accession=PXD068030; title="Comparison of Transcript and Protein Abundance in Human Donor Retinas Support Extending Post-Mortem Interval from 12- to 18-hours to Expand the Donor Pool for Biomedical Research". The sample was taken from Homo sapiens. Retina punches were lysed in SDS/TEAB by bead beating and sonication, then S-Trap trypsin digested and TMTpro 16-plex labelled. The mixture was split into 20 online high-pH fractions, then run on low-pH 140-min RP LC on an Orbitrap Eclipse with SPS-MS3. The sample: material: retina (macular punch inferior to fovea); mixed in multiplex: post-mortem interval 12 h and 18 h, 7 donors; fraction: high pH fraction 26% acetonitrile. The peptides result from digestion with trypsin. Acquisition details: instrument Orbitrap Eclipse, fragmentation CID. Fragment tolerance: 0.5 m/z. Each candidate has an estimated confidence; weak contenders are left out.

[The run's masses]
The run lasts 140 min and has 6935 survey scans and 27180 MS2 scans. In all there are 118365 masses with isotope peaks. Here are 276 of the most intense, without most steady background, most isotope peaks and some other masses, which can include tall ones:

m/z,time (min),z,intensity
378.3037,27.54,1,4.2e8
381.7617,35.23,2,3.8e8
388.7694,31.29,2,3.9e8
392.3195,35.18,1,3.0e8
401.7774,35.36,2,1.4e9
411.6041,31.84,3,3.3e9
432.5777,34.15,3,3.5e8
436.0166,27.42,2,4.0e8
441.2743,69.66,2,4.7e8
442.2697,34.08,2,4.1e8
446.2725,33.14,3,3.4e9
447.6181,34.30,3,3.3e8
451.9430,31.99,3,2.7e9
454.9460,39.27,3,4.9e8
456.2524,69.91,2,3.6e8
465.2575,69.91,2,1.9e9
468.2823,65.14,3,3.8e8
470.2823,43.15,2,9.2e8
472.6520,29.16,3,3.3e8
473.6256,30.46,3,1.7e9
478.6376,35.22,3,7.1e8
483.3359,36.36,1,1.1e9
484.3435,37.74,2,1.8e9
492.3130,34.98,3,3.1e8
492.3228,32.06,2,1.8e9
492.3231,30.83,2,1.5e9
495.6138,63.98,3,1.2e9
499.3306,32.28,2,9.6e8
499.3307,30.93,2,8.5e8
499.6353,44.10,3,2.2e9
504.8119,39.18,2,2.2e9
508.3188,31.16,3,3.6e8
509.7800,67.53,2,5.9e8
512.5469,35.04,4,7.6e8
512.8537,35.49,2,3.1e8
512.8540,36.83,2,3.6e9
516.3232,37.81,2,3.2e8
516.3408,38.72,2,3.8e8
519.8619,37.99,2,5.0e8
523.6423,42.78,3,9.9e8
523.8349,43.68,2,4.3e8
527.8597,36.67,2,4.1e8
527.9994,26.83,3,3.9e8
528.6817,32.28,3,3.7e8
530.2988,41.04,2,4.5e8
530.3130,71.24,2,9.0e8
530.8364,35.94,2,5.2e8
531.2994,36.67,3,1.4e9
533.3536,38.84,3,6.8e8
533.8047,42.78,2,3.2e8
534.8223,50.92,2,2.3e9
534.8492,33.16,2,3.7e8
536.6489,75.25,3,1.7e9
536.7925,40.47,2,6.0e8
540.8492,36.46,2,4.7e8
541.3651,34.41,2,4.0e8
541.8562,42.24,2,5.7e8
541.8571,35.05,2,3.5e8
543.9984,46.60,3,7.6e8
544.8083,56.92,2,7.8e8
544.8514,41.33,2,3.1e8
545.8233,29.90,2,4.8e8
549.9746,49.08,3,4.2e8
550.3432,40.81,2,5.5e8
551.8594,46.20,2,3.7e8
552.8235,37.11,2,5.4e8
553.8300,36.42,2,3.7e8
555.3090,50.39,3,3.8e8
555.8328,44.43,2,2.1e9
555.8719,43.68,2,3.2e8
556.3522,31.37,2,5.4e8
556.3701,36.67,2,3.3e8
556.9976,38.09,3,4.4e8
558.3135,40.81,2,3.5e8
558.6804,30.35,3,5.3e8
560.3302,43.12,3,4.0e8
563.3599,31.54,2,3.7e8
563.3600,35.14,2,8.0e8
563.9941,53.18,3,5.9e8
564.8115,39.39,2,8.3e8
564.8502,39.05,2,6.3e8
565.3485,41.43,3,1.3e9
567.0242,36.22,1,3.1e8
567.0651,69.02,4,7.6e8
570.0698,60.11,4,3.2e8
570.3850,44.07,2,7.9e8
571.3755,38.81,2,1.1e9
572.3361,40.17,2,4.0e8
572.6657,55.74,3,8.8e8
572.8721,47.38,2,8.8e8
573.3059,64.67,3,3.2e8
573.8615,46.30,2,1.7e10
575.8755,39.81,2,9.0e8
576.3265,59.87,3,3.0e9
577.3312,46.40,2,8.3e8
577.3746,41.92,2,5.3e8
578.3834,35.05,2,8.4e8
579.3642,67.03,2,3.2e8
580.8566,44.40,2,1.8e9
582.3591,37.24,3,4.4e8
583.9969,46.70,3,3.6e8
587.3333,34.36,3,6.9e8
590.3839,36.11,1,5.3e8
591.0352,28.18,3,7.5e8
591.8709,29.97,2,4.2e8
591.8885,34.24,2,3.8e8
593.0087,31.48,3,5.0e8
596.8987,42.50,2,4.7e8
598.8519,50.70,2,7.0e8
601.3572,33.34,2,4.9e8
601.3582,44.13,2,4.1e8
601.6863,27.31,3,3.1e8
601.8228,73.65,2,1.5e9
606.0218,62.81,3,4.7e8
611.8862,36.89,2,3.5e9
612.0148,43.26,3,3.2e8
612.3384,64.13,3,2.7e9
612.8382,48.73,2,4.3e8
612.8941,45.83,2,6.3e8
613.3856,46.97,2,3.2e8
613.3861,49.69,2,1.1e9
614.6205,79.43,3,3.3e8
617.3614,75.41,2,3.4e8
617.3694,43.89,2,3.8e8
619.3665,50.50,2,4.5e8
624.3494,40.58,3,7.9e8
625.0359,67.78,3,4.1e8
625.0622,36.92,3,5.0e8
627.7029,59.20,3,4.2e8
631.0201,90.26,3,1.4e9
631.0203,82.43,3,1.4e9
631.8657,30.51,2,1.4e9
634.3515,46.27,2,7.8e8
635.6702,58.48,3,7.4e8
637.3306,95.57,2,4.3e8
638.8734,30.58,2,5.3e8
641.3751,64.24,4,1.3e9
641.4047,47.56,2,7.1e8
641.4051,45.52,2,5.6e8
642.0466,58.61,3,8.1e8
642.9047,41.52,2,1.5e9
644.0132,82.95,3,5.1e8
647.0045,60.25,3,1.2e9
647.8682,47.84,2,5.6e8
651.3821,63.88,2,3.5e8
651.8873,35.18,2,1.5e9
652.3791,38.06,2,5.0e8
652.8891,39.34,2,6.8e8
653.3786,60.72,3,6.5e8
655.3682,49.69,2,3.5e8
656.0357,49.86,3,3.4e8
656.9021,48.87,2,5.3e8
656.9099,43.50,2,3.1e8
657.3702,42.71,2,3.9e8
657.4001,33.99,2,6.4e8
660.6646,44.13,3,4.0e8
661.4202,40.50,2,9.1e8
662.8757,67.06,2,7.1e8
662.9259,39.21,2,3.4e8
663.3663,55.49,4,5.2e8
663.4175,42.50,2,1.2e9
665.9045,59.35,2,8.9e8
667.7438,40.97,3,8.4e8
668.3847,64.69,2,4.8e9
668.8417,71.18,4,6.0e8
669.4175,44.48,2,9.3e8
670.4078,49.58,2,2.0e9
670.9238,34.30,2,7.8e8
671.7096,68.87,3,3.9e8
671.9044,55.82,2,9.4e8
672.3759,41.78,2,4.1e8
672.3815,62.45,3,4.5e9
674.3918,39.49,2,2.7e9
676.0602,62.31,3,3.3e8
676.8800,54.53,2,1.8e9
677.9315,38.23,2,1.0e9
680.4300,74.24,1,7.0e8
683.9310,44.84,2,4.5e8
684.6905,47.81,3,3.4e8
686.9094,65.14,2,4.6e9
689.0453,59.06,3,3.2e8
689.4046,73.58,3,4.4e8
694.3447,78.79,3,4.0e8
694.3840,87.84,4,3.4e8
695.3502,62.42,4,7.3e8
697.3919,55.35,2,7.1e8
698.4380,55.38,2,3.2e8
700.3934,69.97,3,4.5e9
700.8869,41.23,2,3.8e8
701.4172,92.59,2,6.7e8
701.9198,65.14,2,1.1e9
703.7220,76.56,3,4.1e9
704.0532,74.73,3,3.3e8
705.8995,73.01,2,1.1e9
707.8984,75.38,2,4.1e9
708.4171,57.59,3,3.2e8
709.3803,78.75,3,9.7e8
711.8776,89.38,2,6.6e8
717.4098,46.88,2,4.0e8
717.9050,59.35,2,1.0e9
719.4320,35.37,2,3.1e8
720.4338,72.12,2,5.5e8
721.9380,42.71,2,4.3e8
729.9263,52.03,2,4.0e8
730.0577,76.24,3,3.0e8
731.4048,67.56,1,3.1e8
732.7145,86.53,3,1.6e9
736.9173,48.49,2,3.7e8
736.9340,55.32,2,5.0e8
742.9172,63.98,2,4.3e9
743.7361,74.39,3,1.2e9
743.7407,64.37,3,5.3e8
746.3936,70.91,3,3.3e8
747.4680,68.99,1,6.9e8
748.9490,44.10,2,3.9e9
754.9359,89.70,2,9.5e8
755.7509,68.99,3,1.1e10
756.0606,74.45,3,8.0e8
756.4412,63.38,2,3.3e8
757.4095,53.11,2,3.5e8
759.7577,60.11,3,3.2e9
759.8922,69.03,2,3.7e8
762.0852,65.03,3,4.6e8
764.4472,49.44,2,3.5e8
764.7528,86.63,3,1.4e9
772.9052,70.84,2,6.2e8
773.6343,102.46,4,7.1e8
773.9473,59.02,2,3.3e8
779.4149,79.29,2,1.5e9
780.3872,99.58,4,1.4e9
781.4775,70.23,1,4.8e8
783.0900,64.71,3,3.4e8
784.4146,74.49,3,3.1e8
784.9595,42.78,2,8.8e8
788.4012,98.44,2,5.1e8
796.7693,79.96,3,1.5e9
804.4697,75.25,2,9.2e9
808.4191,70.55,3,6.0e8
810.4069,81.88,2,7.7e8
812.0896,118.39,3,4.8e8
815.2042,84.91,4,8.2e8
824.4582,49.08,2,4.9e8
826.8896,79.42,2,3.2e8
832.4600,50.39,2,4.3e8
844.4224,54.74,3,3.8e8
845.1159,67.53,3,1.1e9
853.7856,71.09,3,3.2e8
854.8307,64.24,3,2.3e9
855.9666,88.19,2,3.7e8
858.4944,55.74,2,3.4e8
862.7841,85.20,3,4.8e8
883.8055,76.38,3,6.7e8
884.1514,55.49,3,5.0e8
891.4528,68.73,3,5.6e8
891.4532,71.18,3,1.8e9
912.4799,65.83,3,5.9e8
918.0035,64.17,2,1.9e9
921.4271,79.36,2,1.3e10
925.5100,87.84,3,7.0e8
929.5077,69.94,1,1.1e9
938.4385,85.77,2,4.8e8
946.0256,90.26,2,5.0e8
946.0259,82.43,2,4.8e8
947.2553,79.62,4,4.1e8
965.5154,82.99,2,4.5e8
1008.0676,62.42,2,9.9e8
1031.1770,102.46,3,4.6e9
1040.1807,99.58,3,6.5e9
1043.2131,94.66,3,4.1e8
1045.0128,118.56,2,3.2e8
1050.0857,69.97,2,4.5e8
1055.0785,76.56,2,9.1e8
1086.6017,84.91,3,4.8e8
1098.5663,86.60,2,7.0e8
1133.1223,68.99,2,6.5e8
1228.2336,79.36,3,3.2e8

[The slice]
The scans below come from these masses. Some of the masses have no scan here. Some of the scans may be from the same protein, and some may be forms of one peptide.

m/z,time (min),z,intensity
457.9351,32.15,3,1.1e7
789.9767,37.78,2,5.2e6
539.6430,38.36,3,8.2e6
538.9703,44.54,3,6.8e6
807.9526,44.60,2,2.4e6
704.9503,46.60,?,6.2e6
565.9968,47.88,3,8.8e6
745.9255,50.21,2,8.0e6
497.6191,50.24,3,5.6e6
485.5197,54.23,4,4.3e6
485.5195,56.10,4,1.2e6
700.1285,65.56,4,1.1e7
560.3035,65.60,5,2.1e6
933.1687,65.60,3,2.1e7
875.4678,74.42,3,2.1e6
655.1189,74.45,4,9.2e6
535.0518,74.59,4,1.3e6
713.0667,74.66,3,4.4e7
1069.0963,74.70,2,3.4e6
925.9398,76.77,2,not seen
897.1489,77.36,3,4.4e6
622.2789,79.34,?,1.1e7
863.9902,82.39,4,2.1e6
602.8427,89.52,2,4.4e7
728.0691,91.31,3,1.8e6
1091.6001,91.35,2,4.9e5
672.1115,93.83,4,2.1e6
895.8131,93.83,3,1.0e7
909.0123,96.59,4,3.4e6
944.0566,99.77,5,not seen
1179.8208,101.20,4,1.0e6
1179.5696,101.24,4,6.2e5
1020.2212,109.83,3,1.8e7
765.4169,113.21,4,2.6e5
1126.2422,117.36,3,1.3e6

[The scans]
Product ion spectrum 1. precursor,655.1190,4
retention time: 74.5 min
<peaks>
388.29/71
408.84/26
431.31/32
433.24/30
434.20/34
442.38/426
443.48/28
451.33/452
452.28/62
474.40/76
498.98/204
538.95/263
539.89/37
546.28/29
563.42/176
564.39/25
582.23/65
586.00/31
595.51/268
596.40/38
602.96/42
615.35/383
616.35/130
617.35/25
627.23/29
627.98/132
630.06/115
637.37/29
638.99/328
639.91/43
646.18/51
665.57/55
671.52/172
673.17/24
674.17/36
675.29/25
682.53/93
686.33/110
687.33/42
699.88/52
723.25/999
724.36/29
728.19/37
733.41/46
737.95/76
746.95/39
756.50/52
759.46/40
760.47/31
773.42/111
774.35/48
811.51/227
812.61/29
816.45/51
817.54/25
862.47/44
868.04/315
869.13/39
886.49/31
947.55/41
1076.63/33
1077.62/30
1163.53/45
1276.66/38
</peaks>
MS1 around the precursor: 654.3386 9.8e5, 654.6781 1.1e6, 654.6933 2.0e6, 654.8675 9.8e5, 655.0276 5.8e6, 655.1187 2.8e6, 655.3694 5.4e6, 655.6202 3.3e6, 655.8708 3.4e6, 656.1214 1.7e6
Top hit: [+304.2071]-EWLEGEDLSEELK[+304.2071]K[+304.2071]
Reliability: 0.99
Source protein: Cytoskeleton-associated protein 5 (CKAP5, Q14008)
Peaks accounted for: y1 at 451.33, y2(2+) at 442.38, y3(2+) at 498.98, y4(2+) at 563.42, y5(2+) at 627.98, y6(2+) at 671.52, y7(2+) at 728.19, b3 at 733.41, b4 at 862.47, b7 at 1163.53, b8 at 1276.66, b8(2+) at 638.99, b9(2+) at 682.53, b10(2+) at 746.95, b11(2+) at 811.51, b12(2+) at 868.04, b8-H2O(2+) at 630.06, y1 13C at 452.28

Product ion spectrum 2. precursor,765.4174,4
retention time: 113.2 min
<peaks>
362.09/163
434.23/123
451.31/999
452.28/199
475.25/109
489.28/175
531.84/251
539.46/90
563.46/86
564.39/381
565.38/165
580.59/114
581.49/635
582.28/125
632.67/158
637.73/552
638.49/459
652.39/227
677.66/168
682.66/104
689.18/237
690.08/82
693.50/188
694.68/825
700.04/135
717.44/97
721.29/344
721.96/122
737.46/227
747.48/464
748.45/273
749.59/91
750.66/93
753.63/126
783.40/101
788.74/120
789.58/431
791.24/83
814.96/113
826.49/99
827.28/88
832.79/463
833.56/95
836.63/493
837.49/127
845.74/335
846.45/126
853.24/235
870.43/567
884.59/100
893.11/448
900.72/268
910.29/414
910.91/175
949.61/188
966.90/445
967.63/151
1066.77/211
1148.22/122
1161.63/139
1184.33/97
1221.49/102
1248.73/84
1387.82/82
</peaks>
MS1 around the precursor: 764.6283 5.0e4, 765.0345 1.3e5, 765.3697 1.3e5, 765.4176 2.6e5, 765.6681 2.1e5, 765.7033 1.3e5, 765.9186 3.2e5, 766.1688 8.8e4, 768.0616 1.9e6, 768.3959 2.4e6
Top hit: [+304.2071]-EPGLFDVVIIN[+0.9840]DSLDQAYAELK[+304.2071]
Reliability: 0.80
Source protein: Guanylate kinase (GUK1, Q16774), if the peptide is right
Peaks accounted for: y1 at 451.31, y2 at 564.39, y3 at 693.50, y12(2+) at 836.63, y13(2+) at 893.11, y14(2+) at 949.61, b1 at 434.23, b8 at 1161.63, b8(2+) at 581.49, b10 at 1387.82, b13(2+) at 853.24, b15(2+) at 966.90, b17(2+) at 1066.77, b18(2+) at 1148.22, b14-H2O(2+) at 900.72, y1 13C at 452.28, y2 13C at 565.38

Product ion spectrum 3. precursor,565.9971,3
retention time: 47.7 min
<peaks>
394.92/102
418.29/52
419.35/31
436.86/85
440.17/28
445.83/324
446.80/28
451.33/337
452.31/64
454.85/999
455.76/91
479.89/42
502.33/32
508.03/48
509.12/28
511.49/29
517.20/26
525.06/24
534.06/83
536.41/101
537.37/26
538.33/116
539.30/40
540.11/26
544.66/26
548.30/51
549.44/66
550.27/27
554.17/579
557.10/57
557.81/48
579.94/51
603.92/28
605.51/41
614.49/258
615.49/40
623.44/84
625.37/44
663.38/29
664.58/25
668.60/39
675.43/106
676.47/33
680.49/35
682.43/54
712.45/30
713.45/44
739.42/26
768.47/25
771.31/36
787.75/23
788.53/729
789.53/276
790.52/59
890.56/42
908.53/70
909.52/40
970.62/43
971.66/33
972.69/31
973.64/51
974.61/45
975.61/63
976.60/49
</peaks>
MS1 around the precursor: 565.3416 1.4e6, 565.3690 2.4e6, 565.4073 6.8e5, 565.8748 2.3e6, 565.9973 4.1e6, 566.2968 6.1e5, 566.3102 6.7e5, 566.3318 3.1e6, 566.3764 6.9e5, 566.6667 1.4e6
Top hit: [+304.2071]-LEQIPEGSSK[+304.2071]
Reliability: 0.99
Source protein: Isoform 3 of Microtubule-associated protein 4 (MAP4, P27816-3)
Peaks accounted for: y1 at 451.33, y2 at 538.33, y3 at 625.37, y4 at 682.43, y6 at 908.53, y6(2+) at 454.85, b1 at 418.29, b3 at 675.43, b4 at 788.53, b4(2+) at 394.92, b7(2+) at 536.41, b9(2+) at 623.44, y6-H2O(2+) at 445.83, b9-H2O(2+) at 614.49, y1 13C at 452.31, y2 13C at 539.30, b3 13C at 676.47, b4 13C at 789.53, y6 13C at 909.52

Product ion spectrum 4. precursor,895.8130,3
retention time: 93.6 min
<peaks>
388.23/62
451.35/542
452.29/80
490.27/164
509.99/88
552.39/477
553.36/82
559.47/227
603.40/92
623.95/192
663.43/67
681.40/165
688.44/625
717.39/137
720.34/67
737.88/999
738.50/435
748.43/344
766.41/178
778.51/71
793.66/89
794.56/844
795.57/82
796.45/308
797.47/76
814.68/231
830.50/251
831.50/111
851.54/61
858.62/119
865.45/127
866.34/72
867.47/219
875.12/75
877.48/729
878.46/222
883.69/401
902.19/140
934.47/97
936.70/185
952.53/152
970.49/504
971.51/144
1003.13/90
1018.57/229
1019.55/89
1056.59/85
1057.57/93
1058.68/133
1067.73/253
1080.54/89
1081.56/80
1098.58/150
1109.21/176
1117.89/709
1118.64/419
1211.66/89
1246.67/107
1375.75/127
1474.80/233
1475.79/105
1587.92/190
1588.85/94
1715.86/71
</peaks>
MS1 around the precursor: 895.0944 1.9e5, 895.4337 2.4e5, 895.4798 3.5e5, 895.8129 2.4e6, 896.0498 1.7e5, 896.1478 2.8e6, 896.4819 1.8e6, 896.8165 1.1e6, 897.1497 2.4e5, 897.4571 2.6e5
Top hit: [+304.2071]-NALNIGMVEEVLQSSDETK[+304.2071]
Reliability: 0.99
Source protein: Ethylmalonyl-CoA decarboxylase (ECHDC1, Q9NTX5)
Peaks accounted for: y1 at 451.35, y2 at 552.39, y3 at 681.40, y4 at 796.45, y6 at 970.49, y7 at 1098.58, y8 at 1211.66, y10(2+) at 720.34, b2 at 490.27, b3 at 603.40, b4 at 717.39, b5 at 830.50, b7 at 1018.57, b7(2+) at 509.99, b8(2+) at 559.47, b9 at 1246.67, b9(2+) at 623.95, b10 at 1375.75, b10(2+) at 688.44, b11 at 1474.80, b11(2+) at 737.88, b12 at 1587.92, b12(2+) at 794.56, b13 at 1715.86, b13(2+) at 858.62, b14(2+) at 902.19, b16(2+) at 1003.13, b17(2+) at 1067.73, b18(2+) at 1117.89, y3-H2O at 663.43, y4-H2O at 778.51, y5-H2O at 865.45, y6-H2O at 952.53, y7-H2O at 1080.54, b15-H2O(2+) at 936.70, b17-H2O(2+) at 1058.68, b18-H2O(2+) at 1109.21, y1 13C at 452.29, y2 13C at 553.36, y4 13C at 797.47, b5 13C at 831.50, y5-H2O 13C at 866.34, y6 13C at 971.51, b7 13C at 1019.55, b11 13C at 1475.79, b12 13C at 1588.85

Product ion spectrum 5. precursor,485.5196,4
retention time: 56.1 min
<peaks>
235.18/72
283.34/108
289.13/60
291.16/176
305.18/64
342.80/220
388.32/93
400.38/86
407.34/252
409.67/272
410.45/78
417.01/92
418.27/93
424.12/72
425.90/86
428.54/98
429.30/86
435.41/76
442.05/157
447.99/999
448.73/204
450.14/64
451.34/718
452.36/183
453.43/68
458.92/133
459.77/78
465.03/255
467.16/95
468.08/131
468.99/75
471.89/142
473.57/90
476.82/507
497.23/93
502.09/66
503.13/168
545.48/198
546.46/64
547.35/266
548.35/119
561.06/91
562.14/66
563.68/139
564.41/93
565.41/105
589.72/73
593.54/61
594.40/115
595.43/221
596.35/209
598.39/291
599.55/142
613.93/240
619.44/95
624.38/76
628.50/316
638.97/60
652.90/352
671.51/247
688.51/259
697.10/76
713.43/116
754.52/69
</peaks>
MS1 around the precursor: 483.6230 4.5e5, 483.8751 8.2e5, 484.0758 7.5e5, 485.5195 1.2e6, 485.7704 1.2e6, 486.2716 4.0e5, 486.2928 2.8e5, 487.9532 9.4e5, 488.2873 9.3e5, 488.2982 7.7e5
Top hit: [+304.2071]-LEHEYIHN[+0.9840]FK[+304.2071]
Reliability: 0.98
Source protein: Microtubule-associated protein RP/EB family member 3 (MAPRE3, Q9UPY8) (or a close relative)
Peaks accounted for: y1 at 451.34, y2 at 598.39, y3 at 713.43, y7(2+) at 628.50, y8(2+) at 697.10, b1 at 418.27, b2 at 547.35, b3(2+) at 342.80, b4(2+) at 407.34, b6(2+) at 545.48, b7(2+) at 613.93, b8(2+) at 671.51, b8(3+) at 447.99, y1 13C at 452.36, b2 13C at 548.35, y2 13C at 599.55

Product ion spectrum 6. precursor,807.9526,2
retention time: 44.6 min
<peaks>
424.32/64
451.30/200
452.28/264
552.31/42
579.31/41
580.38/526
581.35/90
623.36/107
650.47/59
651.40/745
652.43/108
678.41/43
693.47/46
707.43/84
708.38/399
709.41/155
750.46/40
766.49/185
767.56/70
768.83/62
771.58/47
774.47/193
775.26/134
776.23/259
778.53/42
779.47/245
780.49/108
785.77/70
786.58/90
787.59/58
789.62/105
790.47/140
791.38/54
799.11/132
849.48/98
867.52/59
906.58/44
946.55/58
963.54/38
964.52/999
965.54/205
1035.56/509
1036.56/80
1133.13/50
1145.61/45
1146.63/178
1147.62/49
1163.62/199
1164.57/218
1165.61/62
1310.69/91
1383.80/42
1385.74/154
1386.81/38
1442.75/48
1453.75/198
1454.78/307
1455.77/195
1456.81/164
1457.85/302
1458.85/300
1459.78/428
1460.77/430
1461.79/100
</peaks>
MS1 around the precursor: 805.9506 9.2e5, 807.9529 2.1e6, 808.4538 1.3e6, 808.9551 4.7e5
Top hit: [+304.2071]-FQAPTGEEK[+304.2071]
Reliability: 0.99
Source protein: Pleckstrin homology domain-containing family O member 2 (PLEKHO2, Q8TD55)
Peaks accounted for: y1 at 451.30, y3 at 709.41, y4 at 766.49, y5 at 867.52, y6 at 964.52, y7 at 1035.56, y8 at 1163.62, b1 at 452.28, b3 at 651.40, b5 at 849.48, b6 at 906.58, b8 at 1164.57, y6-H2O at 946.55, y8-H2O at 1145.61, a1 at 424.32, a2 at 552.31, a3 at 623.36, y2 or b2 at 580.38, y8-NH3 or b8-H2O at 1146.63, prec-H2O(2+) at 799.11, b3 13C at 652.43, y4 13C at 767.56, y6 13C at 965.54, y7 13C at 1036.56, b8 13C at 1165.61

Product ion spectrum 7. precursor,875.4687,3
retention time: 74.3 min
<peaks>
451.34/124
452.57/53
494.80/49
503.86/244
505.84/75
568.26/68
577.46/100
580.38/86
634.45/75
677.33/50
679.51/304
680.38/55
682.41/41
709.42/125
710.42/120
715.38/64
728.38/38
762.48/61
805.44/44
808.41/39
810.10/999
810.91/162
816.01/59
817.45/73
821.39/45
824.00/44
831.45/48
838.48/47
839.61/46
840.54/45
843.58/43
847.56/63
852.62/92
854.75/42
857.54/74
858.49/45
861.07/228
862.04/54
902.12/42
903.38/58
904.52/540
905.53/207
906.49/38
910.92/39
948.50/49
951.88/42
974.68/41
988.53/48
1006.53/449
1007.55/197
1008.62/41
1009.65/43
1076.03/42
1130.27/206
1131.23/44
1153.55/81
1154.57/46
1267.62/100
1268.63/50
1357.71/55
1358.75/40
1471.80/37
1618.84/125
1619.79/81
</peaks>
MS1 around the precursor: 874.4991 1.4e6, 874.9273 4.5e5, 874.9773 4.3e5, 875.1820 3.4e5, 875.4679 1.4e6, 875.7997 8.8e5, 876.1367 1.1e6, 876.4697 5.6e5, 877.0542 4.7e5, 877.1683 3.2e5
Top hit: [+304.2071]-MLQQVPENINFPAEEEK[+304.2071]
Reliability: 0.99
Source protein: Isoleucine--tRNA ligase, cytoplasmic (IARS1, P41252)
Peaks accounted for: y1 at 451.34, y2 at 580.38, y3 at 709.42, y4 at 838.48, y6 at 1006.53, y6(2+) at 503.86, y7 at 1153.55, y7(2+) at 577.46, y8 at 1267.62, y8(2+) at 634.45, y12(2+) at 861.07, y14(2+) at 974.68, b3 at 677.33, b4 at 805.44, b5 at 904.52, b9 at 1357.71, b9(2+) at 679.51, b10 at 1471.80, b11 at 1618.84, b11(2+) at 810.10, y4-NH3 at 821.39, y6-H2O at 988.53, b5 13C at 905.53, y6 13C at 1007.55, y7 13C at 1154.57, y8 13C at 1268.63, b9 13C at 1358.75, b11 13C at 1619.79

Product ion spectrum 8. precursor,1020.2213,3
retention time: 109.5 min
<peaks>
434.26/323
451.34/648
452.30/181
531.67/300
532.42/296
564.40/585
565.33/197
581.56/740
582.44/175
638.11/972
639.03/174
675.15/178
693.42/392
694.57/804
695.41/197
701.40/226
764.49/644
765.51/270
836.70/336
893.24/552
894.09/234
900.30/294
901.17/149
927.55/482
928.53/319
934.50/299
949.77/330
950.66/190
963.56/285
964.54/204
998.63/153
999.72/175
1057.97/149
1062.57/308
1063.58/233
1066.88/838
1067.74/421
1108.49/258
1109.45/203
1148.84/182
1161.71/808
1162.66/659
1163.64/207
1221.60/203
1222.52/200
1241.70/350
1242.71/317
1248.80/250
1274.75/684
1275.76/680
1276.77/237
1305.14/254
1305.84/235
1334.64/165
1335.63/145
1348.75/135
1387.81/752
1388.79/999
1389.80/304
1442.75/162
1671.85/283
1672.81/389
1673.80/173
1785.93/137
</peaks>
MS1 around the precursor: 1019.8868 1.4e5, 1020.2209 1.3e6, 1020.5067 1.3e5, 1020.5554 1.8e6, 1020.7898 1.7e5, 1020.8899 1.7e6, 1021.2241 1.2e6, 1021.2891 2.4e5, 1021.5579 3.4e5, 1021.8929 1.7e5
Top hit: [+304.2071]-EPGLFDVVIIN[+0.9840]DSLDQAYAELK[+304.2071]
Reliability: 0.65
Competing matches: [+304.2071]-EPGLFDVVIINDSLDQ[+0.9840]AYAELK[+304.2071] [0.20]
Source protein: Guanylate kinase (GUK1, Q16774)
Fragments explained for the first candidate: y1 at 451.34, y2 at 564.40, y3 at 693.42, y4 at 764.49, y5 at 927.55, y6 at 998.63, y8 at 1241.70, y12 at 1671.85, y12(2+) at 836.70, y13(2+) at 893.24, y14(2+) at 949.77, b1 at 434.26, b4 at 701.40, b6 at 963.56, b7 at 1062.57, b8 at 1161.71, b9 at 1274.75, b10 at 1387.81, b10(2+) at 694.57, b17(2+) at 1066.88, b21(2+) at 1305.14, y1 13C at 452.30, y2 13C at 565.33, y4 13C at 765.51, y5 13C at 928.53, b6 13C at 964.54, b7 13C at 1063.58, b8 13C at 1162.66, y8 13C at 1242.71, b9 13C at 1275.76

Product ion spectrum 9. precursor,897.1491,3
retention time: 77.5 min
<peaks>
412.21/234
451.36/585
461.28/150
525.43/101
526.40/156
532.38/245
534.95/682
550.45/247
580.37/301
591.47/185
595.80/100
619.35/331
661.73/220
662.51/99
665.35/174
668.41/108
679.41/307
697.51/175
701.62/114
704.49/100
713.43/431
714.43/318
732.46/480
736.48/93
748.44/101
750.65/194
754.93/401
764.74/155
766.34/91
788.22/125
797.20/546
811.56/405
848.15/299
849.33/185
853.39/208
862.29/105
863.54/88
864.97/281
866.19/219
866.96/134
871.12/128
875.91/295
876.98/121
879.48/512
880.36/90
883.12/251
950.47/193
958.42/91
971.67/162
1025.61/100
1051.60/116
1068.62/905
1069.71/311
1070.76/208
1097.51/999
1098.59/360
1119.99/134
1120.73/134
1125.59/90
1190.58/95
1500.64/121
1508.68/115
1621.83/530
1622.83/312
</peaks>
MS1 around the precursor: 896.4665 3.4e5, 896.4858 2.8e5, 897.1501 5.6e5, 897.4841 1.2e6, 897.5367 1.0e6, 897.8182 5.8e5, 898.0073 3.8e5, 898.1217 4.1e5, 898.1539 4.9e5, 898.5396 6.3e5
Top hit: [+304.2071]-SQSDLDFPGAADIPTR[+0.9840]YVK[+304.2071]
Reliability: 0.90
Source protein: Isoform 3 of Microtubule-associated protein 4 (MAP4, P27816-3)
Peaks accounted for: y1 at 451.36, y2 at 550.45, y3 at 713.43, y5 at 971.67, y6 at 1068.62, y6(2+) at 534.95, y7(2+) at 591.47, y11(2+) at 748.44, y12(2+) at 797.20, y14(3+) at 619.35, b6 at 950.47, b7 at 1097.51, b10(2+) at 661.73, b11(2+) at 697.51, b12 at 1508.68, b12(2+) at 754.93, b13 at 1621.83, b13(2+) at 811.56, b18(2+) at 1119.99, y2-H2O at 532.38, y6-NH3 at 1051.60, y6 13C at 1069.71, b7 13C at 1098.59, b13 13C at 1622.83

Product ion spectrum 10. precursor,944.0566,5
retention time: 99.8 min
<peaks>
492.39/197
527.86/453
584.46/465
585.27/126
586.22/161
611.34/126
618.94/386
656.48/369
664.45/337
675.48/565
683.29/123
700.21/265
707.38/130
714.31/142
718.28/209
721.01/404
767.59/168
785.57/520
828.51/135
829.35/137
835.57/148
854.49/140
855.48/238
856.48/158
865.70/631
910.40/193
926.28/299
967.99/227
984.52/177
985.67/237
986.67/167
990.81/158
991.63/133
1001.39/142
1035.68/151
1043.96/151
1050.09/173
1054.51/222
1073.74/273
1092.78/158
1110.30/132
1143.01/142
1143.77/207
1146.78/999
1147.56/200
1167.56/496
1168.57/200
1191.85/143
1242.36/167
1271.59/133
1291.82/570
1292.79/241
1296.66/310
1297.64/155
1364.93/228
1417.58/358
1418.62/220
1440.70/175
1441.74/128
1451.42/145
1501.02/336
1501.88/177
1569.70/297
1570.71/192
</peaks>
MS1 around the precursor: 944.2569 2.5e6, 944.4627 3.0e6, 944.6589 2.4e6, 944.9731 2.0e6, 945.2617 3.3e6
Top hit: [+304.2071]-ADDTFEALC[+57.0215]IEPFSSPPELPDVMK[+304.2071]PQDSGSSANEQAVQ picked at isotope +1
Reliability: 0.40
Competing matches: [+304.2071]-ADDTFEALC[+57.0215]IEPFSSPPELPDVMK[+304.2071]PQDSGSSAN[+0.9840]EQAVQ [0.20]; [+304.2071]-ADDTFEALC[+57.0215]IEPFSSPPELPDVMK[+304.2071]PQ[+0.9840]DSGSSANEQAVQ [0.05]; [+304.2071]-ADDTFEALC[+57.0215]IEPFSSPPELPDVMK[+304.2071]PQDSGSSANEQAVQ[+0.9840] [0.05]
Source protein: Elongin-B (ELOB, Q15370), if the peptide is right
Fragments explained for the first candidate: y14 at 1417.58, y19(2+) at 1146.78, y23(2+) at 1364.93, b4 at 707.38, b5 at 854.49, b7 at 1054.51, b7(2+) at 527.86, b8 at 1167.56, b8(2+) at 584.46, b9(2+) at 664.45, b10 at 1440.70, b10(2+) at 721.01, b11 at 1569.70, b11(2+) at 785.57, y8-NH3 at 829.35, b8 13C at 1168.57, y14 13C at 1418.62, b10 13C at 1441.74, b11 13C at 1570.71

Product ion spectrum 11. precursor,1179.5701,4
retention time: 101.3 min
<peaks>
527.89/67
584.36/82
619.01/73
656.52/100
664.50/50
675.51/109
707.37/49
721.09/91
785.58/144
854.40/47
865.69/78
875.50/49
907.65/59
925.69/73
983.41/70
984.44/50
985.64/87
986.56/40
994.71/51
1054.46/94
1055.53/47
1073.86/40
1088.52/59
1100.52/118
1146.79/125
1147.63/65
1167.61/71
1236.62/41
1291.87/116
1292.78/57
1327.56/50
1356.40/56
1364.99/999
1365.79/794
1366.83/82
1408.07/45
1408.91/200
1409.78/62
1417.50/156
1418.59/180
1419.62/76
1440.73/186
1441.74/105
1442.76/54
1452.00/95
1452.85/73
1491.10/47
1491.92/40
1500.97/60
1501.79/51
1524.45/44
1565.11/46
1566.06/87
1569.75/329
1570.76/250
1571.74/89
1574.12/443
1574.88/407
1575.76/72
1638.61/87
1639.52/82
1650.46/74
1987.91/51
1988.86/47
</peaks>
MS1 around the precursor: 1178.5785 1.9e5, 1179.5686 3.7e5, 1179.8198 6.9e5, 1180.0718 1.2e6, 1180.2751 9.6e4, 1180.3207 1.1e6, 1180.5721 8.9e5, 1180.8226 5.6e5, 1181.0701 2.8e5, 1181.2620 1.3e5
Top hit: [+304.2071]-ADDTFEALC[+57.0215]IEPFSSPPELPDVMK[+304.2071]PQDSGSSANEQAVQ
Reliability: 0.90
Source protein: Elongin-B (ELOB, Q15370)
Peaks accounted for: y14 at 1417.50, y15(2+) at 925.69, y19(2+) at 1146.79, y23(2+) at 1364.99, y24(2+) at 1408.07, y25(2+) at 1452.00, y27(2+) at 1574.12, y28(2+) at 1638.61, b4 at 707.37, b5 at 854.40, b6 at 983.41, b7 at 1054.46, b8 at 1167.61, b8(2+) at 584.36, b9 at 1327.56, b10 at 1440.73, b10(2+) at 721.09, b11 at 1569.75, b11(2+) at 785.58, b15 at 1987.91, b6 13C at 984.44, b7 13C at 1055.53, b10 13C at 1441.74, b11 13C at 1570.76, b15 13C at 1988.86

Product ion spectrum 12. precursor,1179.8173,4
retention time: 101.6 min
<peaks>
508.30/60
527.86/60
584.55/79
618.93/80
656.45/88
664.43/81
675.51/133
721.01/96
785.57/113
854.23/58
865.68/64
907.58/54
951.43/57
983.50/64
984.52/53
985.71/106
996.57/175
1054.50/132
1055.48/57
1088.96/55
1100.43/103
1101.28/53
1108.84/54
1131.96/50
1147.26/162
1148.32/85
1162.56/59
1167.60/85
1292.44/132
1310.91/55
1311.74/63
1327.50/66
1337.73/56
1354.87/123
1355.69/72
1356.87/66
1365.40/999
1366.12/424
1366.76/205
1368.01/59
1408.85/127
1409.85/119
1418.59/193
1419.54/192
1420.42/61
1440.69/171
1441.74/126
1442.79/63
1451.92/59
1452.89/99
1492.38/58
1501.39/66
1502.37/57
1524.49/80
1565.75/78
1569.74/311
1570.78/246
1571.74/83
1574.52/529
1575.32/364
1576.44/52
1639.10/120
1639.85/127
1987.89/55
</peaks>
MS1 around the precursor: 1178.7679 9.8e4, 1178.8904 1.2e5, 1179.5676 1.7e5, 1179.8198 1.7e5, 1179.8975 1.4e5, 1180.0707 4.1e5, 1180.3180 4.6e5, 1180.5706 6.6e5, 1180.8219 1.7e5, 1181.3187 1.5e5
Relative to scan 11, this peptide measures about 0.99 Da heavier. The peaks in common include that scan's b10(2+), b11, b11(2+), b15, y19(2+), y23(2+), y27(2+) and y28(2+).
Top hit: [+304.2071]-ADDTFEALC[+57.0215]IEPFSSPPELPDVMK[+304.2071]PQDSGSSAN[+0.9840]EQAVQ
Reliability: 0.60
Competing matches: [+304.2071]-ADDTFEALC[+57.0215]IEPFSSPPELPDVMK[+304.2071]PQ[+0.9840]DSGSSANEQAVQ [0.10]; [+304.2071]-ADDTFEALC[+57.0215]IEPFSSPPELPDVMK[+304.2071]PQDSGSSANEQ[+0.9840]AVQ [0.10]; [+304.2071]-ADDTFEALC[+57.0215]IEPFSSPPELPDVMK[+304.2071]PQDSGSSANEQAVQ[+0.9840] [0.10]
Source protein: Elongin-B (ELOB, Q15370)
Fragments explained for the first candidate: y14 at 1418.59, y19(2+) at 1147.26, y23(2+) at 1365.40, y24(2+) at 1408.85, y27(2+) at 1574.52, y28(2+) at 1639.10, b5 at 854.23, b6 at 983.50, b7 at 1054.50, b8 at 1167.60, b9 at 1327.50, b9(2+) at 664.43, b10 at 1440.69, b10(2+) at 721.01, b11 at 1569.74, b11(2+) at 785.57, b15 at 1987.89, b22(2+) at 1368.01, b7 13C at 1055.48, y14 13C at 1419.54, b10 13C at 1441.74, b11 13C at 1570.78

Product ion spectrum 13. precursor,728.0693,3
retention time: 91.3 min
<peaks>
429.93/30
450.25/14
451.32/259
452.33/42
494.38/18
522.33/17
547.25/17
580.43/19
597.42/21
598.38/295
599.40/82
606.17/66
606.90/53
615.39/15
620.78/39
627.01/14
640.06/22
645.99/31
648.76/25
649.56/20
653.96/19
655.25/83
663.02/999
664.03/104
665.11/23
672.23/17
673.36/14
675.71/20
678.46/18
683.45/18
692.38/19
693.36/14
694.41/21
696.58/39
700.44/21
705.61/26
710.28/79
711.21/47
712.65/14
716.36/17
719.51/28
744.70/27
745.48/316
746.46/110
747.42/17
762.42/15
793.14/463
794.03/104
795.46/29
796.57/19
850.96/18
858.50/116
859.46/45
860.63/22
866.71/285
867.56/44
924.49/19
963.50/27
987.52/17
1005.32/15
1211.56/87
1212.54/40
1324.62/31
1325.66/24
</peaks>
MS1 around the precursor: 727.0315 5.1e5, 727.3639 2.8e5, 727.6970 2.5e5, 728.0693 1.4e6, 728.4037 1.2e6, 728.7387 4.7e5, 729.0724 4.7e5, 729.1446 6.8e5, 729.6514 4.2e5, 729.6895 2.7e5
Top hit: [+304.2071]-N[+0.9840]YIVEDGDIIFFK[+304.2071]
Reliability: 0.95
Source protein: Obg-like ATPase 1 (OLA1, Q9NTK5)
Peaks accounted for: y1 at 451.32, y2 at 598.38, y3 at 745.48, y4 at 858.50, y4(2+) at 429.93, y9(2+) at 694.41, b4 at 795.46, b8 at 1211.56, b9 at 1324.62, b9(2+) at 663.02, b10(2+) at 719.51, b11(2+) at 793.14, b12(2+) at 866.71, b8-H2O(2+) at 597.42, y1 13C at 452.33, y2 13C at 599.40, y3 13C at 746.46, b4 13C at 796.57, y4 13C at 859.46, b8 13C at 1212.54, b9 13C at 1325.66

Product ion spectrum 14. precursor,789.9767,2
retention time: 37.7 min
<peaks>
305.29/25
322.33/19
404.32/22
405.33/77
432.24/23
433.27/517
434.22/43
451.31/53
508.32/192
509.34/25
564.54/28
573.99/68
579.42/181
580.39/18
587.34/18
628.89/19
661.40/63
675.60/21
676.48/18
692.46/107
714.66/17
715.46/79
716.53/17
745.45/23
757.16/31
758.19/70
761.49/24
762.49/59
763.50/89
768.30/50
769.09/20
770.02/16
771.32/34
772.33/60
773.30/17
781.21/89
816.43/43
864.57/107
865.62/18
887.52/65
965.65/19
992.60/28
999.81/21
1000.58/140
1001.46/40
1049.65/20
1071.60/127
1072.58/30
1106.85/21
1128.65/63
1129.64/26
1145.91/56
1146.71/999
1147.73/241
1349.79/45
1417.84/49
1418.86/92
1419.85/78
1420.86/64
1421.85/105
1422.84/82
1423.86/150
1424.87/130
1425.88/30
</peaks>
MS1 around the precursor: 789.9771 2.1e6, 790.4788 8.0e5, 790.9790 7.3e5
Top hit: [+304.2071]-QPGQTALAGK[+304.2071]
Reliability: 0.99
Source protein: Isoform 3 of Microtubule-associated protein 4 (MAP4, P27816-3)
Peaks accounted for: y1 at 451.31, y2 at 508.32, y3 at 579.42, y4 at 692.46, y5 at 763.50, y6 at 864.57, y7 at 992.60, y8 at 1049.65, y9 at 1146.71, y9(2+) at 573.99, b1 at 433.27, b3 at 587.34, b4 at 715.46, b5 at 816.43, b6 at 887.52, b7 at 1000.58, b8 at 1071.60, a1 at 405.33, prec-H2O(2+) at 781.21, y2 13C at 509.34, y3 13C at 580.39, b4 13C at 716.53, y6 13C at 865.62, b7 13C at 1001.46, b8 13C at 1072.58, y9 13C at 1147.73

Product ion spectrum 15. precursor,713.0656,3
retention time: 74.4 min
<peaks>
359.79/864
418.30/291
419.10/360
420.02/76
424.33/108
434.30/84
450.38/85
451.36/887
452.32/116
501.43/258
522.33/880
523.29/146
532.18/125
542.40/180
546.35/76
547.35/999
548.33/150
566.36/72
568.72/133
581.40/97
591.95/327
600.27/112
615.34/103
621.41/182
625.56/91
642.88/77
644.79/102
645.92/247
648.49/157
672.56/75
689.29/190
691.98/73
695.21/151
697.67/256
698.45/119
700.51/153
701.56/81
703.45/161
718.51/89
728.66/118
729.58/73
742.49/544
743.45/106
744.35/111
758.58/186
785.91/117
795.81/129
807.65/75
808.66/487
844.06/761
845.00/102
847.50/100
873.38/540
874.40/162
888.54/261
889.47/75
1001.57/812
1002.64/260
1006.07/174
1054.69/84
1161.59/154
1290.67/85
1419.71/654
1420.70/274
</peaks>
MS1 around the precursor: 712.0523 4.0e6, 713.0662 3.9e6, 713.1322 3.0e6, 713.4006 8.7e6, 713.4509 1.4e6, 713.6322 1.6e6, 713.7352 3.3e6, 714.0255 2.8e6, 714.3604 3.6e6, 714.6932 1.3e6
Top hit: [+304.2071]-EIPPFIC[+57.0215]EEPVAK[+304.2071]
Reliability: 0.99
Source protein: Isoform 3 of Microtubule-associated protein 4 (MAP4, P27816-3)
Peaks accounted for: y1 at 451.36, y2 at 522.33, y3 at 621.41, y4 at 718.51, y4(2+) at 359.79, y5 at 847.50, y5(2+) at 424.33, y7(2+) at 568.72, y8(2+) at 625.56, y11(2+) at 795.81, b1 at 434.30, b2 at 547.35, b5 at 888.54, b6 at 1001.57, b6(2+) at 501.43, b7 at 1161.59, b7(2+) at 581.40, b8 at 1290.67, b8(2+) at 645.92, b9 at 1419.71, b11(2+) at 808.66, b12(2+) at 844.06, y4-H2O at 700.51, y1 13C at 452.32, y2 13C at 523.29, b2 13C at 548.33, y4-H2O 13C at 701.56, b5 13C at 889.47, b6 13C at 1002.64, b9 13C at 1420.70

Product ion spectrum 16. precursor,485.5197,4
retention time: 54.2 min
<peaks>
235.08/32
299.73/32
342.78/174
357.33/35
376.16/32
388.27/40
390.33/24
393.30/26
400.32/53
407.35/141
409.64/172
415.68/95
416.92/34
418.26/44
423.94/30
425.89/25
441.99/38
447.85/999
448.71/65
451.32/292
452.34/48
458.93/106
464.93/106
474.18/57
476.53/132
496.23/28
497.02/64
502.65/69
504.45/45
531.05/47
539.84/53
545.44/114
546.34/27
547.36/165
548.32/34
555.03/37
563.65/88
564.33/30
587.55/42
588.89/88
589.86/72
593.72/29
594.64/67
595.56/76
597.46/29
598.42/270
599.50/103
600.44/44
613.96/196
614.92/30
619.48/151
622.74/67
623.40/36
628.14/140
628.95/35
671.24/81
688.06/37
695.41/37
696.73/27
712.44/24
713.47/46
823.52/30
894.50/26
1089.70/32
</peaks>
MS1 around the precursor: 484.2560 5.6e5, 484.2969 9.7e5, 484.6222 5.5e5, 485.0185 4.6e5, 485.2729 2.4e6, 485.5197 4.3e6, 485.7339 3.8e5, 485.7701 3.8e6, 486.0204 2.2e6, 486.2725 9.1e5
The same precursor as scan 5, but 2 min earlier. Shared peaks include scan 5's b6(2+), b7(2+), b8(2+), b8(3+), y1, y2, y3 and y7(2+).
Top hit: [+304.2071]-LEHEYIHN[+0.9840]FK[+304.2071]
Reliability: 0.98
Source protein: Microtubule-associated protein RP/EB family member 3 (MAPRE3, Q9UPY8) (or a close relative)
Peaks accounted for: y1 at 451.32, y2 at 598.42, y3 at 713.47, y6(2+) at 563.65, y7(2+) at 628.14, y8(3+) at 464.93, b1 at 418.26, b2 at 547.36, b3(2+) at 342.78, b4(2+) at 407.35, b6 at 1089.70, b6(2+) at 545.44, b7(2+) at 613.96, b7(3+) at 409.64, b8(2+) at 671.24, b8(3+) at 447.85, y3-H2O at 695.41, y7-H2O(2+) at 619.48, a1 at 390.33, y1 13C at 452.34, b2 13C at 548.32, y2 13C at 599.50

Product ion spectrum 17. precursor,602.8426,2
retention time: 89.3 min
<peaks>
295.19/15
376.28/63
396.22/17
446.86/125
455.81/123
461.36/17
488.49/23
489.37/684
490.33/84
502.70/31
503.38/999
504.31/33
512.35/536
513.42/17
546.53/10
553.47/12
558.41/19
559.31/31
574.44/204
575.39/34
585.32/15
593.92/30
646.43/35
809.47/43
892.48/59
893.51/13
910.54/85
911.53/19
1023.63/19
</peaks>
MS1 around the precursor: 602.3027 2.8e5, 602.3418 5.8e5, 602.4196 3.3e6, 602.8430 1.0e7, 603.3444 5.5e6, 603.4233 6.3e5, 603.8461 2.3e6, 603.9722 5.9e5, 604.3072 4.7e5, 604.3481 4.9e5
Top hit: unassigned

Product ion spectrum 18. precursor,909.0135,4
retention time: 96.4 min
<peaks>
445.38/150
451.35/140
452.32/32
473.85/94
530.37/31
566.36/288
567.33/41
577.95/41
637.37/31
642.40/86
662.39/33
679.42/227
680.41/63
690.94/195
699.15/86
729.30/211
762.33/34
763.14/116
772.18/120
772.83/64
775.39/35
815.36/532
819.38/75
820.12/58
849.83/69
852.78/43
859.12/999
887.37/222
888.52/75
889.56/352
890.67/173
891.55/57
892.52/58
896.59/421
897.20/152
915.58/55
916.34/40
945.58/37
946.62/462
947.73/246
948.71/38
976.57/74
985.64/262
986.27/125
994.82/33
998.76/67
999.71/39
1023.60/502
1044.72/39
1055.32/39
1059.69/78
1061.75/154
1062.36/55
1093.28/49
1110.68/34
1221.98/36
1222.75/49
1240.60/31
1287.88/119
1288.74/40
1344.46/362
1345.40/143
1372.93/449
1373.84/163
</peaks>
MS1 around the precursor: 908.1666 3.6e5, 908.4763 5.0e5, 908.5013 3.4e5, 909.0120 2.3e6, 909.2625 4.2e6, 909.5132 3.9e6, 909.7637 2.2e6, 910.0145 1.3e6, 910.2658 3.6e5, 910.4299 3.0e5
Top hit: [+304.2071]-DIEIIHEELQLK[+304.2071]DEEMIGPIIDK[+304.2071]
Reliability: 0.99
Source protein: Obg-like ATPase 1 (OLA1, Q9NTK5)
Peaks accounted for: y1 at 451.35, y2 at 566.36, y3 at 679.42, y5 at 889.56, y5(2+) at 445.38, y6 at 946.62, y6(2+) at 473.85, y7 at 1059.69, y7(2+) at 530.37, y12(2+) at 998.76, y13(2+) at 1055.32, b4 at 775.39, b7(2+) at 577.95, b8(2+) at 642.40, b9(2+) at 699.15, b10(2+) at 763.14, b11(2+) at 819.38, b12(3+) at 690.94, b13(2+) at 1093.28, b13(3+) at 729.30, b14(3+) at 772.18, b15(3+) at 815.36, b16(2+) at 1287.88, b16(3+) at 859.12, b17(2+) at 1344.46, b17(3+) at 896.59, b18(2+) at 1372.93, b21(3+) at 1023.60, b22(3+) at 1061.75, y1 13C at 452.32, y2 13C at 567.33, y3 13C at 680.41, y5 13C at 890.67, y6 13C at 947.73

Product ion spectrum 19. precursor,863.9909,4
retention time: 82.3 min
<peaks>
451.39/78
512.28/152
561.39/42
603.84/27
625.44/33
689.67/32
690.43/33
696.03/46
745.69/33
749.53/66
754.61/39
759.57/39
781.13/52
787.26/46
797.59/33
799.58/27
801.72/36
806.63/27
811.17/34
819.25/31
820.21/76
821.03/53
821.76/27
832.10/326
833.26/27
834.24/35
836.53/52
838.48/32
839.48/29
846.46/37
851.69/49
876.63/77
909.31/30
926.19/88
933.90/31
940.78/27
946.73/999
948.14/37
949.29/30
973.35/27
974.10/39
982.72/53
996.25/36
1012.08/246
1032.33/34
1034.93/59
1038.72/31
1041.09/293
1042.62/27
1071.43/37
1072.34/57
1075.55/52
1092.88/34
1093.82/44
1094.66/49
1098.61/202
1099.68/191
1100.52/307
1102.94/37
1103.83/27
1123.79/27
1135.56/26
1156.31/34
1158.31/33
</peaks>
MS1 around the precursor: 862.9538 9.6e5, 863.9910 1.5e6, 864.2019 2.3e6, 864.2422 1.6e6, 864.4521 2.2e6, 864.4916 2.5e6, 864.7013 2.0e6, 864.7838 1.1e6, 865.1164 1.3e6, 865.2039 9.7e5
Top hit: [+304.2071]-DK[+304.2071]GVLQEEEDVLVNVNLVDK[+304.2071]ER
Reliability: 0.99
Source protein: U4/U6.U5 tri-snRNP-associated protein 1 (SART1, O43290)
Peaks accounted for: y21(3+) at 1012.08, b11(2+) at 926.19

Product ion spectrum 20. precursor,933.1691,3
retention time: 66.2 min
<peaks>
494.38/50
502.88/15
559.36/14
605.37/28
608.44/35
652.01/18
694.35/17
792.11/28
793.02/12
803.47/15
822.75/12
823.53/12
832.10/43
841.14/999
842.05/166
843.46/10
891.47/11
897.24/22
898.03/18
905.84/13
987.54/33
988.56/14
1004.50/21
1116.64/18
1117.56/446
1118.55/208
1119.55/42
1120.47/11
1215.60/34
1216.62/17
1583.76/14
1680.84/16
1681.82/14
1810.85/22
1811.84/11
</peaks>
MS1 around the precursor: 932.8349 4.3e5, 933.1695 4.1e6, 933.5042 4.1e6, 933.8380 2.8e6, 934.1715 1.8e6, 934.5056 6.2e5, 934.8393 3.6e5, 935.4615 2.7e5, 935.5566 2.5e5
Top hit: [+304.2071]-EEPSSGLLPPPSSPMPSPTPGK[+304.2071]
Reliability: 0.90
Source protein: Isoform 3 of Microtubule-associated protein 4 (MAP4, P27816-3)
Peaks accounted for: y3 at 605.37, y5 at 803.47, y7 at 987.54, y7(2+) at 494.38, y9 at 1215.60, y9(2+) at 608.44, y13 at 1583.76, y14 at 1680.84, y14(2+) at 841.14, b7 at 1004.50, b8 at 1117.56, b13(2+) at 792.11, b15 at 1810.85, y7 13C at 988.56, y9 13C at 1216.62, y14 13C at 1681.82, b15 13C at 1811.84

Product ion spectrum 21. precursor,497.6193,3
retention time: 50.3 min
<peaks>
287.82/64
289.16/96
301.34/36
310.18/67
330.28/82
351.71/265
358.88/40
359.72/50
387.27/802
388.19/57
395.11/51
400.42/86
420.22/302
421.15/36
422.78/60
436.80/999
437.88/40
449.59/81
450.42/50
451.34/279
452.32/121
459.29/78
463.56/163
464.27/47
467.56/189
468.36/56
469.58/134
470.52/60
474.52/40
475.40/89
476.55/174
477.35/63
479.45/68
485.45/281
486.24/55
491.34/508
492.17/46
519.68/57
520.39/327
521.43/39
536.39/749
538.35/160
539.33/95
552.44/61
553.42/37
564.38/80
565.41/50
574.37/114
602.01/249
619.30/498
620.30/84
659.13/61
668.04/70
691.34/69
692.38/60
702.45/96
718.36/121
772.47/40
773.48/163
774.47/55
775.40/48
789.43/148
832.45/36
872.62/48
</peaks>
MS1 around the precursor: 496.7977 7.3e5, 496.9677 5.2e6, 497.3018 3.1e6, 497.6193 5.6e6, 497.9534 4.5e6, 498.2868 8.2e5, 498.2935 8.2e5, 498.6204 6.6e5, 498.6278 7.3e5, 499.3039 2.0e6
Top hit: [+304.2071]-VAVQAVQAMNR
Reliability: 0.99
Source protein: Guanylate kinase (GUK1, Q16774)
Peaks accounted for: y2 at 289.16, y3 at 420.22, y4 at 491.34, y5 at 619.30, y5(2+) at 310.18, y6 at 718.36, y6(2+) at 359.72, y7 at 789.43, y8(2+) at 459.29, b2 at 475.40, b3 at 574.37, b4 at 702.45, b5 at 773.48, b5(2+) at 387.27, b6 at 872.62, b6(2+) at 436.80, b8(2+) at 536.39, b9(2+) at 602.01, y3 13C at 421.15, y4 13C at 492.17, y5 13C at 620.30, b5 13C at 774.47

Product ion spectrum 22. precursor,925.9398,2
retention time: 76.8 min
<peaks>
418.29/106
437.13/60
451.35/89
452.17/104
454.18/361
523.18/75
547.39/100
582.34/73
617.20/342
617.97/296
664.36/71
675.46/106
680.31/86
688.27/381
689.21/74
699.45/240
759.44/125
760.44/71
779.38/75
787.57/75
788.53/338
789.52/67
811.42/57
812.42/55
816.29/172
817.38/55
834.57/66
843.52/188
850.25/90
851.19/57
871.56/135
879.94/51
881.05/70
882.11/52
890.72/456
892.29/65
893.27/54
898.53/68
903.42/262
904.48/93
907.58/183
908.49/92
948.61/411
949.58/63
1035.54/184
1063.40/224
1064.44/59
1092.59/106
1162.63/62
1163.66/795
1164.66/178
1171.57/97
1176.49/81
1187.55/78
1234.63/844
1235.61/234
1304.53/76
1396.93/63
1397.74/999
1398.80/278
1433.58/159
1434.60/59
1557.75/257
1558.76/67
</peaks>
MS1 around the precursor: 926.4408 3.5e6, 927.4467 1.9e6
Top hit: [+304.2071]-IEQLC[+57.0215]SGAAYC[+57.0215]QF
Reliability: 0.99
Source protein: Microtubule-associated protein RP/EB family member 3 (MAPRE3, Q9UPY8) (or a close relative)
Peaks accounted for: y3 at 454.18, y4 at 617.20, y5 at 688.27, y6 at 759.44, y7 at 816.29, y8 at 903.42, y9 at 1063.40, y10 at 1176.49, y11 at 1304.53, y12 at 1433.58, b1 at 418.29, b2 at 547.39, b3 at 675.46, b4 at 788.53, b5 at 948.61, b6 at 1035.54, b7 at 1092.59, b8 at 1163.66, b9 at 1234.63, b10 at 1397.74, b11 at 1557.75, y3-NH3 at 437.13, y5 13C at 689.21, b4 13C at 789.52, y7 13C at 817.38, y8 13C at 904.48, b5 13C at 949.58, y9 13C at 1064.44, b8 13C at 1164.66, b9 13C at 1235.61, b10 13C at 1398.80, y12 13C at 1434.60, b11 13C at 1558.76

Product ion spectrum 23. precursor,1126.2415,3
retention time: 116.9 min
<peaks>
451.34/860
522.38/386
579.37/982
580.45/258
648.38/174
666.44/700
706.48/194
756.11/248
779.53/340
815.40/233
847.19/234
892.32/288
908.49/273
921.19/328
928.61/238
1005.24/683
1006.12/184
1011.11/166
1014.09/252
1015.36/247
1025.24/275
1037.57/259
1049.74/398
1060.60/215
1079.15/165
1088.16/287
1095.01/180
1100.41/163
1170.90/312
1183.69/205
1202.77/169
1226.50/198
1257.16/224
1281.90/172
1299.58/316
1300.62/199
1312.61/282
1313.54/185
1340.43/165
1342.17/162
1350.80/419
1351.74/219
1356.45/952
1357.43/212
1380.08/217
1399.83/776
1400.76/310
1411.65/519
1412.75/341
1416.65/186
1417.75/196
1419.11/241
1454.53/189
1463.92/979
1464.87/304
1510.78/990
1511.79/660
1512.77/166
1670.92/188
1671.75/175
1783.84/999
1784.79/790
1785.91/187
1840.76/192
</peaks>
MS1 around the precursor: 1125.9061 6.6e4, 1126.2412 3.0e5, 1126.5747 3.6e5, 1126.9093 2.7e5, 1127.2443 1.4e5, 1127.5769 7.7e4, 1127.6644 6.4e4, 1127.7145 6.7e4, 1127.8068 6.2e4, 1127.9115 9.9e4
Top hit: [+304.2071]-WVSDDFEEVVC[+57.0215]IGSVAELEELSGAK[+304.2071]
Reliability: 0.99
Source protein: Isoleucine--tRNA ligase, cytoplasmic (IARS1, P41252)
Peaks accounted for: y1 at 451.34, y2 at 522.38, y3 at 579.37, y4 at 666.44, y5 at 779.53, y6 at 908.49, y7 at 1037.57, y10 at 1350.80, b7 at 1183.69, b8 at 1312.61, b9 at 1411.65, b9(2+) at 706.48, b10 at 1510.78, b10(2+) at 756.11, b11 at 1670.92, b12 at 1783.84, b12(2+) at 892.32, b13 at 1840.76, b13(2+) at 921.19, b15(2+) at 1014.09, b16(2+) at 1049.74, b18(2+) at 1170.90, b20(2+) at 1299.58, b21(2+) at 1356.45, b22(2+) at 1399.83, b24(2+) at 1463.92, y4-H2O at 648.38, b15-H2O(2+) at 1005.24, b23-H2O(2+) at 1419.11, y3 13C at 580.45, b8 13C at 1313.54, y10 13C at 1351.74, b9 13C at 1412.75, b10 13C at 1511.79, b11 13C at 1671.75, b12 13C at 1784.79

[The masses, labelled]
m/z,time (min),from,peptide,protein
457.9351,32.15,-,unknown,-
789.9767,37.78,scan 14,[+304.2071]-QPGQTALAGK[+304.2071],MAP4
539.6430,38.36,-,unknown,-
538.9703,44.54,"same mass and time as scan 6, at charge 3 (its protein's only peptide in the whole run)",[+304.2071]-FQAPTGEEK[+304.2071],PLEKHO2 (rests on one peptide)
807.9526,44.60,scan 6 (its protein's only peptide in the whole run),[+304.2071]-FQAPTGEEK[+304.2071],PLEKHO2 (rests on one peptide)
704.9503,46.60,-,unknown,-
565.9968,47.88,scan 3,[+304.2071]-LEQIPEGSSK[+304.2071],MAP4
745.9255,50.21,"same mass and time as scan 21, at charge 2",[+304.2071]-VAVQAVQAMNR,GUK1
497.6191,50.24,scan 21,[+304.2071]-VAVQAVQAMNR,GUK1
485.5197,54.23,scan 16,[+304.2071]-LEHEYIHN[+0.9840]FK[+304.2071],MAPRE3 (or a close relative)
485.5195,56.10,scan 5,[+304.2071]-LEHEYIHN[+0.9840]FK[+304.2071],MAPRE3 (or a close relative)
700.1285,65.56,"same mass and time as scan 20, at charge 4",[+304.2071]-EEPSSGLLPPPSSPMPSPTPGK[+304.2071],MAP4
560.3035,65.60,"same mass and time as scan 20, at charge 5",[+304.2071]-EEPSSGLLPPPSSPMPSPTPGK[+304.2071],MAP4
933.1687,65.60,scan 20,[+304.2071]-EEPSSGLLPPPSSPMPSPTPGK[+304.2071],MAP4
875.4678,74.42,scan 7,[+304.2071]-MLQQVPENINFPAEEEK[+304.2071],IARS1
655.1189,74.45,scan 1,[+304.2071]-EWLEGEDLSEELK[+304.2071]K[+304.2071],CKAP5
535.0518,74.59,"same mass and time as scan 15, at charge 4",[+304.2071]-EIPPFIC[+57.0215]EEPVAK[+304.2071],MAP4
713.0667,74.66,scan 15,[+304.2071]-EIPPFIC[+57.0215]EEPVAK[+304.2071],MAP4
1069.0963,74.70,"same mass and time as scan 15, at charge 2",[+304.2071]-EIPPFIC[+57.0215]EEPVAK[+304.2071],MAP4
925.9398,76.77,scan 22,[+304.2071]-IEQLC[+57.0215]SGAAYC[+57.0215]QF,MAPRE3 (or a close relative)
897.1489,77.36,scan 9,[+304.2071]-SQSDLDFPGAADIPTR[+0.9840]YVK[+304.2071],MAP4
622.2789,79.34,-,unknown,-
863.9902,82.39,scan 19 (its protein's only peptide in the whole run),[+304.2071]-DK[+304.2071]GVLQEEEDVLVNVNLVDK[+304.2071]ER,SART1 (rests on one peptide)
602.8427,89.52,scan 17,unknown,-
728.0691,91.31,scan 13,[+304.2071]-N[+0.9840]YIVEDGDIIFFK[+304.2071],OLA1
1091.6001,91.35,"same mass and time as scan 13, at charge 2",[+304.2071]-N[+0.9840]YIVEDGDIIFFK[+304.2071],OLA1
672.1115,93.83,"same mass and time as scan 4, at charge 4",[+304.2071]-NALNIGMVEEVLQSSDETK[+304.2071],ECHDC1
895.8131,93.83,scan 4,[+304.2071]-NALNIGMVEEVLQSSDETK[+304.2071],ECHDC1
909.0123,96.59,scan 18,[+304.2071]-DIEIIHEELQLK[+304.2071]DEEMIGPIIDK[+304.2071],OLA1
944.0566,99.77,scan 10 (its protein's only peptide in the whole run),[+304.2071]-ADDTFEALC[+57.0215]IEPFSSPPELPDVMK[+304.2071]PQDSGSSANEQAVQ picked at isotope +1 (only a guess),"ELOB, if the peptide is right (rests on one peptide)"
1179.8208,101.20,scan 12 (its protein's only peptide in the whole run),[+304.2071]-ADDTFEALC[+57.0215]IEPFSSPPELPDVMK[+304.2071]PQDSGSSAN[+0.9840]EQAVQ (site uncertain),ELOB (rests on one peptide)
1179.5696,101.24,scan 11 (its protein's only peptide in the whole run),[+304.2071]-ADDTFEALC[+57.0215]IEPFSSPPELPDVMK[+304.2071]PQDSGSSANEQAVQ,ELOB (rests on one peptide)
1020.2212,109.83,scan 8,[+304.2071]-EPGLFDVVIIN[+0.9840]DSLDQAYAELK[+304.2071] (site uncertain),GUK1
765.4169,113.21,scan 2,[+304.2071]-EPGLFDVVIIN[+0.9840]DSLDQAYAELK[+304.2071] (uncertain),"GUK1, if the peptide is right"
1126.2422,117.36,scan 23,[+304.2071]-WVSDDFEEVVC[+57.0215]IGSVAELEELSGAK[+304.2071],IARS1

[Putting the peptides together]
- Scans 3, 9, 14, 15 and 20: 5 peptides of Isoform 3 of Microtubule-associated protein 4 (MAP4, P27816-3). These scans cover residues 159-177, 326-347, 381-393, 424-433 and 458-467 of its 539 residues.
- Scans 5, 16 and 22: 2 peptides of Microtubule-associated protein RP/EB family member 3 (MAPRE3, Q9UPY8). These scans cover residues 35-47 and 67-76 of its 281 residues. Each could also come from a close relative.
- Scans 7 and 23: 2 peptides of Isoleucine--tRNA ligase, cytoplasmic (IARS1, P41252). These scans cover residues 1-17 and 470-494 of its 1262 residues.
- Scans 8 and 21: 2 peptides of Guanylate kinase (GUK1, Q16774). These scans cover residues 86-96 and 161-182 of its 197 residues. Scan 2 may belong here too.
- Scans 13 and 18: 2 peptides of Obg-like ATPase 1 (OLA1, Q9NTK5). These scans cover residues 144-166 and 374-386 of its 396 residues.